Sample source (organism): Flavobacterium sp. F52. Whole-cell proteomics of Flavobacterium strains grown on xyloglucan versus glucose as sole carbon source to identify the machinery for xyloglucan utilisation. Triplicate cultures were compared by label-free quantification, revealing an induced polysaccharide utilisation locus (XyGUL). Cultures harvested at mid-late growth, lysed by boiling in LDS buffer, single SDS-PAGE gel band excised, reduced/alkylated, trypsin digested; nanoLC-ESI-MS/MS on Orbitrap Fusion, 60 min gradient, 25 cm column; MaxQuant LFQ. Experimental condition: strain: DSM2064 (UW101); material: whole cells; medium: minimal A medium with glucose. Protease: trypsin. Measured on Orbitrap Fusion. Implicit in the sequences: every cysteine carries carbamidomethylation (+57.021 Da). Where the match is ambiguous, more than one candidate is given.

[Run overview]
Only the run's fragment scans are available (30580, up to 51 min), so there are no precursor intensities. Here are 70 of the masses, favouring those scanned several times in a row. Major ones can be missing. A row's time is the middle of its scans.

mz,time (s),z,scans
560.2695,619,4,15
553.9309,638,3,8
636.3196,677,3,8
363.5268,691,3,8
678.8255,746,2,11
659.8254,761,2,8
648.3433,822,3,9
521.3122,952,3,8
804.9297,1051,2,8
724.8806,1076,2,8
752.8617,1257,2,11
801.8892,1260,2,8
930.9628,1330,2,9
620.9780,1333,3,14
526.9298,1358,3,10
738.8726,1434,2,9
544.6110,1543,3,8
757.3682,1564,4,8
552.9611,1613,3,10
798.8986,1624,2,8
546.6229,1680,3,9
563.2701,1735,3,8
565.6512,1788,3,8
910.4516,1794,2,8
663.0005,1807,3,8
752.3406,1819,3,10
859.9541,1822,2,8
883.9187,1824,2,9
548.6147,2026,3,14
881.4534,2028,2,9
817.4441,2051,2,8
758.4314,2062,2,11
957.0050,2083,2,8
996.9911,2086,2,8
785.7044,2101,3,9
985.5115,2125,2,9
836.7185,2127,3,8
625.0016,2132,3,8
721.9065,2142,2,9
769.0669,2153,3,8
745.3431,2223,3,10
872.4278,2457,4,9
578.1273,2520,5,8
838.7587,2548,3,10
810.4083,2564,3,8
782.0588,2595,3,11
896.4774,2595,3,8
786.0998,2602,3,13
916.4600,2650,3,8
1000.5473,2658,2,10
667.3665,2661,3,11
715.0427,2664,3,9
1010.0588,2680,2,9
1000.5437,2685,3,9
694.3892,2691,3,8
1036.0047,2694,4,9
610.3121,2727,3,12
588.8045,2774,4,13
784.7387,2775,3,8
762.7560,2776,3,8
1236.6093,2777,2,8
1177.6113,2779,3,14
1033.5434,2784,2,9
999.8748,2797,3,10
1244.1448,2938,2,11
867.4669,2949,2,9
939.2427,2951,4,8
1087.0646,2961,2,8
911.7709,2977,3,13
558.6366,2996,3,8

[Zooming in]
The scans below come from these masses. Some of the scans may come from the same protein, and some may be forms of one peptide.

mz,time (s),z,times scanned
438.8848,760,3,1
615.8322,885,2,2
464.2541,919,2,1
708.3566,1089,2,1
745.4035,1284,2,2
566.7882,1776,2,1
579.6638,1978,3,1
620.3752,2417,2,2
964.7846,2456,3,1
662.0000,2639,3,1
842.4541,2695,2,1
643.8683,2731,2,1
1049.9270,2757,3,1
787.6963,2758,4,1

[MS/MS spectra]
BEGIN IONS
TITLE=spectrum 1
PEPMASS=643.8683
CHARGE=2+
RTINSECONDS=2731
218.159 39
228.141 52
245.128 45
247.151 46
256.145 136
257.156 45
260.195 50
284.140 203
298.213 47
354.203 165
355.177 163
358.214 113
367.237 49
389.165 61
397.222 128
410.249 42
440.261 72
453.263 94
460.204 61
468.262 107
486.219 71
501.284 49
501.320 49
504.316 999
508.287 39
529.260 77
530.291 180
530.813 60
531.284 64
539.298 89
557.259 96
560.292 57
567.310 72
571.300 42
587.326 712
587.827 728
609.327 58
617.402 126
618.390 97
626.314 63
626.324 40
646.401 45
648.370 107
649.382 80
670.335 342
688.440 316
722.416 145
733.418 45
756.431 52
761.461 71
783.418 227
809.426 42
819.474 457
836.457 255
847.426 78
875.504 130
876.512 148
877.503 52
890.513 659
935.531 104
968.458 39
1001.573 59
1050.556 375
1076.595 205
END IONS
What each peak is: 245.128 is internal PF | 256.145 is internal PW-CO | 260.195 is y2 | 284.140 is internal PW | 355.177 is internal PWA | 358.214 is internal IPF | 389.165 is internal WAM | 397.222 is b3 | 440.261 is a4 | 468.262 is b4 | 486.219 is internal PWAM | 504.316 is y4 | 530.291 is y9-NH3 2+ | 587.326 is y10 2+ | 587.827 is y10 2+ iso1 | 617.402 is y5 | 670.335 is b6 | 688.440 is y6 | 783.418 is b7 | 819.474 is y7 | 890.513 is y8 | 1076.595 is y9
Match: LPWAMAIPFLK [0.99]

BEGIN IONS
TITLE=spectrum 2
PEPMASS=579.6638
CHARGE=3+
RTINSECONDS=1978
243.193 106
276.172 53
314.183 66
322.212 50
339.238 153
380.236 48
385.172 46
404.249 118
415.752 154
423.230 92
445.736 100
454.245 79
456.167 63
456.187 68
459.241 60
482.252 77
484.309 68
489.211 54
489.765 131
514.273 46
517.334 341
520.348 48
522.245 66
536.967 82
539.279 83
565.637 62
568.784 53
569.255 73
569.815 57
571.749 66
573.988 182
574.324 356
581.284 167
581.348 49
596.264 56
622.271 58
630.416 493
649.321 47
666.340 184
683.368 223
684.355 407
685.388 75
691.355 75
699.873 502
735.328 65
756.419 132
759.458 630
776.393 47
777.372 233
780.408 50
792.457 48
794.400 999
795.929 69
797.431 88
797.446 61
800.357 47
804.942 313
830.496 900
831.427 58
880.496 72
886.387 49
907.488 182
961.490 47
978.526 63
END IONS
What each peak is: 322.212 is b3-NH3 | 339.238 is b3 | 380.236 is y6 2+ | 404.249 is y3 | 415.752 is y7 2+ | 445.736 is b8-NH3 2+ | 454.245 is b8 2+ | 484.309 is internal EILK | 489.765 is b9 2+ | 517.334 is y4 | 536.967 is y14 3+ | 569.255 is internal PDDQL | 573.988 is parent-NH3 3+ | 574.324 is parent-NH3 3+ iso1 | 630.416 is y5 | 649.321 is b6-NH3 | 666.340 is b6 | 691.355 is y12-NH3 2+ | 699.873 is y12 2+ | 756.419 is y13 2+ | 759.458 is y6 | 776.393 is b7-H2O | 777.372 is b7-NH3 | 794.400 is b7 | 795.929 is b14 2+ | 804.942 is y14 2+ | 830.496 is y7 | 907.488 is b8 | 961.490 is b9-NH3 | 978.526 is b9
Match: KPLPDDQLAEILKEK [0.99]

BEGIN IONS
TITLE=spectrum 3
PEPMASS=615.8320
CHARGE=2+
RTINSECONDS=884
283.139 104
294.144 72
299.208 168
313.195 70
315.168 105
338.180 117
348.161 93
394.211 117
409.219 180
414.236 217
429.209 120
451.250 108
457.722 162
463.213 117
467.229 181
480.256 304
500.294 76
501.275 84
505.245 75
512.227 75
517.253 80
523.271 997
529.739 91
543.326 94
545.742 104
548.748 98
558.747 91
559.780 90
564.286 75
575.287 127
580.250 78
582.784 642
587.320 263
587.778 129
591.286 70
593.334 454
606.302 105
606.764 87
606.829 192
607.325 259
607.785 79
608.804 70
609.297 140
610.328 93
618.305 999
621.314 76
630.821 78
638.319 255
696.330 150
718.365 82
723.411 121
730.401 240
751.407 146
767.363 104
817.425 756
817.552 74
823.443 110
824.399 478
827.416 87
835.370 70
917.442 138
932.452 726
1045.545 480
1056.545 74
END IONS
What each peak is: 299.208 is b3 | 338.180 is y2 | 409.219 is y3 | 414.236 is b4 | 457.722 is y8-H2O 2+ | 480.256 is y4 | 501.275 is b5 | 523.271 is y9 2+ | 587.320 is y10 2+ | 593.334 is y5 | 606.829 is parent-H2O 2+ | 607.325 is parent-NH3 2+ | 610.328 is a6 | 638.319 is b6 | 723.411 is a7 | 730.401 is y6 | 751.407 is b7 | 817.425 is y7 | 932.452 is y8 | 1045.545 is y9 | 1056.545 is b10
Match: GKIDSHIAAYR [0.99]

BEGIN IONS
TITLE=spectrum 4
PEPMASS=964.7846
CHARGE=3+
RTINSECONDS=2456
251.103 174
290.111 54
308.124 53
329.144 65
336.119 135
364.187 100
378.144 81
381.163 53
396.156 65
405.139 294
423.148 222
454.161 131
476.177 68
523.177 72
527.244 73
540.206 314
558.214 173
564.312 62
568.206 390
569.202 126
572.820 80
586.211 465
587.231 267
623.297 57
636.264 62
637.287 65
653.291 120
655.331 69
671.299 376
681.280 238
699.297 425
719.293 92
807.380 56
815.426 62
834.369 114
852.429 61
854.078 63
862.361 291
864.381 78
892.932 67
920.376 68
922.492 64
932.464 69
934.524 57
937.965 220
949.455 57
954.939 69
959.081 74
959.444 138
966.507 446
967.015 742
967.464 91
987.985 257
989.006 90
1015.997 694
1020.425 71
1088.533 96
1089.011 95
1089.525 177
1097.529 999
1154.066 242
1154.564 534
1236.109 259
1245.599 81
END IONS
What each peak is: 251.103 is internal YS | 308.124 is a3 | 336.119 is b3 | 364.187 is internal SYI | 405.139 is b4-H2O | 423.148 is b4 | 558.214 is a5 | 568.206 is b5-H2O | 586.211 is b5 | 623.297 is y10 2+ | 671.299 is a6 | 681.280 is b6-H2O | 699.297 is b6 | 815.426 is y14 2+ | 834.369 is a7 | 862.361 is b7 | 1015.997 is y19 2+ | 1020.425 is b9 | 1088.533 is y20-H2O 2+ | 1089.011 is y20-NH3 2+ | 1097.529 is y20 2+ | 1154.066 is y21 2+ | 1154.564 is y21 2+ iso1 | 1245.599 is y10
Match: N(deam)GYSYIYGTGDAATVLYAEDKYDITK [0.90]

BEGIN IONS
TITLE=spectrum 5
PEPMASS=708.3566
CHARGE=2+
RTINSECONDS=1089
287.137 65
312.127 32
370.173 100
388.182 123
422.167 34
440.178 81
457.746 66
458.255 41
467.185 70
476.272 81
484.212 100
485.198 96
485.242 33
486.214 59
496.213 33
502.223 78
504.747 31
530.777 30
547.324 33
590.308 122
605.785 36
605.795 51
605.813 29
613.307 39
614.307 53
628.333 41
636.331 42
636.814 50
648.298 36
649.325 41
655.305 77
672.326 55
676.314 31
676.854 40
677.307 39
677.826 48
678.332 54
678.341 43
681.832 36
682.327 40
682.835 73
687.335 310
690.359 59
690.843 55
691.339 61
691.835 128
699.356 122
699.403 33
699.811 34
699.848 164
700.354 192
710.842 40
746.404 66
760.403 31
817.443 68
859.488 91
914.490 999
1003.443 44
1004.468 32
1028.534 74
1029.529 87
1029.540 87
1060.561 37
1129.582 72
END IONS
What each peak is: 287.137 is b3 | 370.173 is b4-H2O | 388.182 is b4 | 457.746 is y8 2+ | 458.255 is y4-H2O | 476.272 is y4 | 484.212 is b5-H2O | 485.198 is b5-NH3 | 502.223 is b5 | 590.308 is y5 | 613.307 is y11-H2O 2+ | 649.325 is y12-NH3 2+ | 655.305 is internal PNLNTD | 699.356 is parent-H2O 2+ | 699.848 is parent-NH3 2+ | 700.354 is parent-NH3 2+ iso1 | 817.443 is y7 | 914.490 is y8 | 1028.534 is y9 | 1029.529 is y9 iso1 | 1029.540 is y9 iso1 | 1129.582 is y10
Match: TANTNPNLNTDLK [0.99]

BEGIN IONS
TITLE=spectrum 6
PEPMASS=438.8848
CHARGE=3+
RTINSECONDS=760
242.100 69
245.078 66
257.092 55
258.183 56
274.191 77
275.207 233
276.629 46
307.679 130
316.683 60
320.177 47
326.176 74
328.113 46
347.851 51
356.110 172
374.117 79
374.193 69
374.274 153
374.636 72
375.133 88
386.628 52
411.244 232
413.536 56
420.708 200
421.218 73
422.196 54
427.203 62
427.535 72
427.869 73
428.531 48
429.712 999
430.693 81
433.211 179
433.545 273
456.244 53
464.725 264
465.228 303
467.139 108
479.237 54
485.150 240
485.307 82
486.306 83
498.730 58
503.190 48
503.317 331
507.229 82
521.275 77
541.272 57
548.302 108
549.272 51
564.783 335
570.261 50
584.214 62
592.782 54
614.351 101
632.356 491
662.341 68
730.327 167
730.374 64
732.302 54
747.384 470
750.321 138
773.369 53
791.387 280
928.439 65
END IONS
What each peak is: 374.193 is internal HHV | 411.244 is y3 | 433.211 is parent-NH3 3+ | 433.545 is parent-NH3 3+ iso1 | 464.725 is y7 2+ | 465.228 is y7 2+ iso1 | 521.275 is y8 2+ | 548.302 is y4 | 564.783 is y9 2+ | 662.341 is y5 | 750.321 is b6-NH3 | 773.369 is y6-H2O | 791.387 is y6 | 928.439 is y7
Match: WSLHENHHVR [0.99]

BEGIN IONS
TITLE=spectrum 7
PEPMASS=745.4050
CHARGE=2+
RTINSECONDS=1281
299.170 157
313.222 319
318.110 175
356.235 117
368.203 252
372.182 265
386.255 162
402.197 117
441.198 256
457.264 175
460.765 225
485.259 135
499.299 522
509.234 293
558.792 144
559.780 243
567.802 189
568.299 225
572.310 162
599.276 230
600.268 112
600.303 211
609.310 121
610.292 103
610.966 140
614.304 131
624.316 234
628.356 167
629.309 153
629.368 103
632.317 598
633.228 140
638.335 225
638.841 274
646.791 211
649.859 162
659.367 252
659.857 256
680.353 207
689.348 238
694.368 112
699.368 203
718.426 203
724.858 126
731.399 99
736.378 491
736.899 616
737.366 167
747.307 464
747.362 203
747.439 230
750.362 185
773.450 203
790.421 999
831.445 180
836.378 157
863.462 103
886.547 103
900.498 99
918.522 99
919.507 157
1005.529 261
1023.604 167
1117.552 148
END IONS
What each peak is: 457.264 is a4 | 485.259 is b4 | 499.299 is y4 | 558.792 is y9-H2O 2+ | 567.802 is y9 2+ | 568.299 is y9 2+ iso1 | 632.317 is y10 2+ | 680.353 is y11-NH3 2+ | 736.899 is parent-NH3 2+ | 790.421 is y6 | 863.462 is b7 | 918.522 is y7 | 1005.529 is y8 | 1117.552 is y9-NH3
Match: LLEESKYQNLPR [0.99]

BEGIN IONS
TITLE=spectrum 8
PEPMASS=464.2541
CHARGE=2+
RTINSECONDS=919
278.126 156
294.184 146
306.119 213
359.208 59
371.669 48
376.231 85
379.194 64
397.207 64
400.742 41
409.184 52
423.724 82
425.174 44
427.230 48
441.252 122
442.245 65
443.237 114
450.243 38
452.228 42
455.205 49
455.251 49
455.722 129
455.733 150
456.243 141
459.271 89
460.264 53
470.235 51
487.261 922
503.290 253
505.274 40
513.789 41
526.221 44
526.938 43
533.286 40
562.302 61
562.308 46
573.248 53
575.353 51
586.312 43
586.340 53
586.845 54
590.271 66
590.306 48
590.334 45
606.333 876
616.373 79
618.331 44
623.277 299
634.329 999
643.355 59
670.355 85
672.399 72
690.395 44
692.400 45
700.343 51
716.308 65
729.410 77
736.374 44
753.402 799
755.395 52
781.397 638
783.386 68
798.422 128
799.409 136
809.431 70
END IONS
What each peak is: 294.184 is y2 | 359.208 is b3 | 441.252 is y3 | 455.251 is parent-H2O 2+ | 470.235 is b4-NH3 | 487.261 is b4 | 606.333 is a5 | 634.329 is b5 | 670.355 is y5 | 753.402 is a6 | 781.397 is b6 | 809.431 is y6-NH3
Match: TRTQFFK [0.90]

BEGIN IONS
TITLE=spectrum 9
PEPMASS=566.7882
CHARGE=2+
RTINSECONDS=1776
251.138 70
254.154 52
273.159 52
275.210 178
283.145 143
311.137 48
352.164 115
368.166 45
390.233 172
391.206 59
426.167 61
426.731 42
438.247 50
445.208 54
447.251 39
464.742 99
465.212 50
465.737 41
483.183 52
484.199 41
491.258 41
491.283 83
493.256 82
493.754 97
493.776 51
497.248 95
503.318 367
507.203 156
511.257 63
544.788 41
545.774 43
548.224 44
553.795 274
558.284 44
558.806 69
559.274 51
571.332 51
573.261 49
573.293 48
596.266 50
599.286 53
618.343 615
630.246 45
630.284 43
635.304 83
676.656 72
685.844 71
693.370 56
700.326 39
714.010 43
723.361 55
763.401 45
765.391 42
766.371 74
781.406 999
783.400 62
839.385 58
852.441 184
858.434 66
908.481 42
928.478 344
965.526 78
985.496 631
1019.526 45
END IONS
What each peak is: 275.210 is y2 | 283.145 is internal FY-CO | 311.137 is internal FY | 352.164 is b3 | 390.233 is y3 | 391.206 is y6 2+ | 426.167 is internal FYD | 464.742 is y7 2+ | 483.183 is internal GFYD | 493.256 is y8 2+ | 493.754 is y8 2+ iso1 | 503.318 is y4 | 507.203 is internal YDLD | 618.343 is y5 | 630.246 is b5 | 763.401 is y6-H2O | 781.406 is y6 | 928.478 is y7 | 985.496 is y8
Match: FGFYDLDKK [0.99]

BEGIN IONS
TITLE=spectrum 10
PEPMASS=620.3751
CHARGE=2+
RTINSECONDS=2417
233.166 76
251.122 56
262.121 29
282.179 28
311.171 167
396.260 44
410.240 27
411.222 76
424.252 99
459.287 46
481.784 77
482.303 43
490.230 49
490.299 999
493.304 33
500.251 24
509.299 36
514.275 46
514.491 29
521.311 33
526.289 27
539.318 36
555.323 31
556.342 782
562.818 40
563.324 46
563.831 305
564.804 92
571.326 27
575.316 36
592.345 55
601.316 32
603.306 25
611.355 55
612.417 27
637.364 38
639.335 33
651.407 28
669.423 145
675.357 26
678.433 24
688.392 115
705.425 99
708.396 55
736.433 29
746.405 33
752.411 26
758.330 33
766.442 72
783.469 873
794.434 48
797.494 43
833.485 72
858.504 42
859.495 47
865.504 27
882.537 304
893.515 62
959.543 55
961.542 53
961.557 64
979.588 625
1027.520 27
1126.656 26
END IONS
What each peak is: 233.166 is a2 | 282.179 is internal LPA | 311.171 is internal PVN | 410.240 is internal PALQ | 424.252 is internal PVNL | 459.287 is y4 | 481.784 is y9-NH3 2+ | 490.299 is y9 2+ | 539.318 is y5-NH3 | 555.323 is y10-NH3 2+ | 556.342 is y5 | 563.831 is y10 2+ | 571.326 is b5 | 592.345 is internal PVNLPA | 669.423 is y6 | 766.442 is y7-NH3 | 783.469 is y7 | 865.504 is y8-NH3 | 882.537 is y8 | 979.588 is y9 | 1126.656 is y10
Match: IFPVNLPALQK [0.99]

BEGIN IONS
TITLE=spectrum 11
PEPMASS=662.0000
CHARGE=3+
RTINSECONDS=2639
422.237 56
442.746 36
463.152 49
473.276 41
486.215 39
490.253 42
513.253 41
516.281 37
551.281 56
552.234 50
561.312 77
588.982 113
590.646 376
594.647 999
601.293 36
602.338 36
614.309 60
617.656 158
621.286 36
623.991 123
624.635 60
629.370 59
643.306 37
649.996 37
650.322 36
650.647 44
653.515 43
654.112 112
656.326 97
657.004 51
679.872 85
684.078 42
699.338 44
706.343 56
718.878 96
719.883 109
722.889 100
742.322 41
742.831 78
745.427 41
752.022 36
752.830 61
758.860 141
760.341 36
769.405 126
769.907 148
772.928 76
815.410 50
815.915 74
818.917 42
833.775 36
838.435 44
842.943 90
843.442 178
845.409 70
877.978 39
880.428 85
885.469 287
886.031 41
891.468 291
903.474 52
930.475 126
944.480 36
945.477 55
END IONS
What each peak is: 422.237 is y4 | 551.281 is y5 | 561.312 is y10 2+ | 594.647 is y16 3+ | 601.293 is b11-H2O 2+ | 643.306 is b6-H2O | 656.326 is parent-NH3 3+ | 718.878 is y13 2+ | 769.405 is y14 2+ | 769.907 is y14 2+ iso1 | 842.943 is y15 2+ | 843.442 is y15 2+ iso1 | 880.428 is y8 | 891.468 is y16 2+
Match: DSPFTLSDLKDTLEGFAK [0.90]

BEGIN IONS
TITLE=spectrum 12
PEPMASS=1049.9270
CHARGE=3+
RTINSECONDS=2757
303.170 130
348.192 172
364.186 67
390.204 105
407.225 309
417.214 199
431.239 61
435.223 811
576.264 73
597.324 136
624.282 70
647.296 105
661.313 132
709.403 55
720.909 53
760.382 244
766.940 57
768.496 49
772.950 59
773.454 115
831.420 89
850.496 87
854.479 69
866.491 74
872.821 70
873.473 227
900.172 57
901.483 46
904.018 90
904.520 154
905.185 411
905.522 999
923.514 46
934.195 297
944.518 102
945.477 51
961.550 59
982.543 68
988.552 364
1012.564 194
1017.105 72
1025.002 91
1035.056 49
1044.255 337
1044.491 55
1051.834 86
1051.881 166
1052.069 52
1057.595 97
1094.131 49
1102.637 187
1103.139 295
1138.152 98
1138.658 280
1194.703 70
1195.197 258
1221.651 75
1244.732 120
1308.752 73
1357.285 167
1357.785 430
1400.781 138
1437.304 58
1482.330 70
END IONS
What each peak is: 348.192 is b3 | 407.225 is a4 | 417.214 is b4-H2O | 435.223 is b4 | 661.313 is b6 | 760.382 is b7 | 772.950 is y13 2+ | 850.496 is y7 | 854.479 is y14 2+ | 866.491 is b16 2+ | 873.473 is b8 | 904.018 is y15 2+ | 904.520 is y15 2+ iso1 | 934.195 is y25 3+ | 944.518 is b9 | 988.552 is y26 3+ | 1017.105 is y17 2+ | 1044.255 is parent-NH3 3+ | 1094.131 is y19-NH3 2+ | 1102.637 is y19 2+ | 1103.139 is y19 2+ iso1 | 1138.152 is y20 2+ | 1194.703 is y21 2+ | 1308.752 is y23 2+ | 1357.285 is y24 2+ | 1357.785 is y24 2+ iso1 | 1400.781 is y25 2+ | 1437.304 is b26 2+ | 1482.330 is y26 2+
Match: IAYSPEVIAGNIIVYKPIENLYVSLLQK [0.99]

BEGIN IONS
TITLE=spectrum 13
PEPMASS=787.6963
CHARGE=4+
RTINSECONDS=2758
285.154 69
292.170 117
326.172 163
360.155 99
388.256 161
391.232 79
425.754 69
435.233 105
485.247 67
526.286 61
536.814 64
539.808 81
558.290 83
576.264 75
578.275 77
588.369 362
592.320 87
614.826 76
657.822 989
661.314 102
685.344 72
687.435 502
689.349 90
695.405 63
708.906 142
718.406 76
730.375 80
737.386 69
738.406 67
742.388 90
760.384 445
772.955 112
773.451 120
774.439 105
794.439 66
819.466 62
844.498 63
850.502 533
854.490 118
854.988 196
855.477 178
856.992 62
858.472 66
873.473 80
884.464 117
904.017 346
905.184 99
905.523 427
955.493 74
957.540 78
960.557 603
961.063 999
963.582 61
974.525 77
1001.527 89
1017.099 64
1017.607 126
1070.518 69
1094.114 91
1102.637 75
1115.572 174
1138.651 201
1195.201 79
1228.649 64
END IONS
The same neutral mass as scan 12, in a different charge state and at about the same time. Shared peaks include scan 12's b7, b8, y7, y13 2+, y14 2+, y15 2+, y17 2+ and y19 2+.
What each peak is: 285.154 is internal GNI | 326.172 is internal PEV | 388.256 is y3 | 391.232 is internal VYK | 425.754 is y7 2+ | 588.369 is y5 | 661.314 is b6 | 687.435 is y6 | 708.906 is y12 2+ | 730.375 is internal PIENLY | 760.384 is b7 | 772.955 is y13 2+ | 773.451 is y13 2+ iso1 | 850.502 is y7 | 854.490 is y14 2+ | 854.988 is y14 2+ iso1 | 873.473 is b8 | 904.017 is y15 2+ | 905.184 is y24 3+ | 960.557 is y16 2+ | 961.063 is y16 2+ iso1 | 963.582 is y8 | 1001.527 is b10 | 1017.099 is y17 2+ | 1017.607 is y17 2+ iso1 | 1094.114 is y19-NH3 2+ | 1102.637 is y19 2+ | 1115.572 is b11 | 1228.649 is b12
Match: IAYSPEVIAGNIIVYKPIENLYVSLLQK [0.99]
Probably mixed in: FIPFDAFTFLGGSR [z=2] - 737.386 is y7 | 884.464 is y8 | 955.493 is y9 | 1070.518 is y10

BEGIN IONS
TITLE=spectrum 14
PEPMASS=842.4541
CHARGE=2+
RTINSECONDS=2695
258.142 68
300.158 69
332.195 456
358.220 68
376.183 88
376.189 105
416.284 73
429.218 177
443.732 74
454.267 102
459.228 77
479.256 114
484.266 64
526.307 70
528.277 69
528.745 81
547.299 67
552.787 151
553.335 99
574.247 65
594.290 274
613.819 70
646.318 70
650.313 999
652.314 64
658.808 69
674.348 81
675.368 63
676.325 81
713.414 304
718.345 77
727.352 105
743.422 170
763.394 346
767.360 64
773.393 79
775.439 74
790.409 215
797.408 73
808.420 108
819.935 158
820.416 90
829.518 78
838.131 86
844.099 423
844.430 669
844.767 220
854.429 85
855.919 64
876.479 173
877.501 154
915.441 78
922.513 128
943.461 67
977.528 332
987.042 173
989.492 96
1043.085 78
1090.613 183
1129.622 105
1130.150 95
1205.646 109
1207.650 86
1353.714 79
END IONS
What each peak is: 332.195 is b3 | 376.183 is internal LFD | 594.290 is b5 | 650.313 is y5 | 763.394 is y6 | 790.409 is b7-H2O | 808.420 is b7 | 876.479 is y7 | 977.528 is y8 | 1090.613 is y9 | 1205.646 is y10
Match: AFLFDITILPDQYK [0.99]

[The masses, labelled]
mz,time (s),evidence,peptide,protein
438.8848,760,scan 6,WSLHENHHVR,HEAT domain containing protein (A0A444VSB0)
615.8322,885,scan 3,GKIDSHIAAYR,-
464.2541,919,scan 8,TRTQFFK,rplS
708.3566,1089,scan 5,TANTNPNLNTDLK,-
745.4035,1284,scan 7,LLEESKYQNLPR,-
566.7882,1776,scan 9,FGFYDLDKK,-
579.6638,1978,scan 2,KPLPDDQLAEILKEK,RNA polymerase sigma 54 subunit RpoN (A0A444W068)
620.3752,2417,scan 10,IFPVNLPALQK,rplS
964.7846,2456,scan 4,N(deam)GYSYIYGTGDAATVLYAEDKYDITK,-
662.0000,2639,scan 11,DSPFTLSDLKDTLEGFAK,-
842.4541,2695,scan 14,AFLFDITILPDQYK,-
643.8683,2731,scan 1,LPWAMAIPFLK,HEAT domain containing protein (A0A444VSB0)
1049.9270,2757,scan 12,IAYSPEVIAGNIIVYKPIENLYVSLLQK,-
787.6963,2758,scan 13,IAYSPEVIAGNIIVYKPIENLYVSLLQK,-

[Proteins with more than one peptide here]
- Scans 1 and 6: 2 peptides of HEAT domain containing protein (NU08_4443, A0A444VSB0, Flavobacterium anhuiense). These scans cover residues 144-153 and 164-174 of its 366 residues.
- Scans 8 and 10: 2 peptides of Large ribosomal subunit protein bL19 (rplS, A0A1G5ENM4, Flavobacterium anhuiense). These scans cover residues 39-45 and 74-84 of its 116 residues.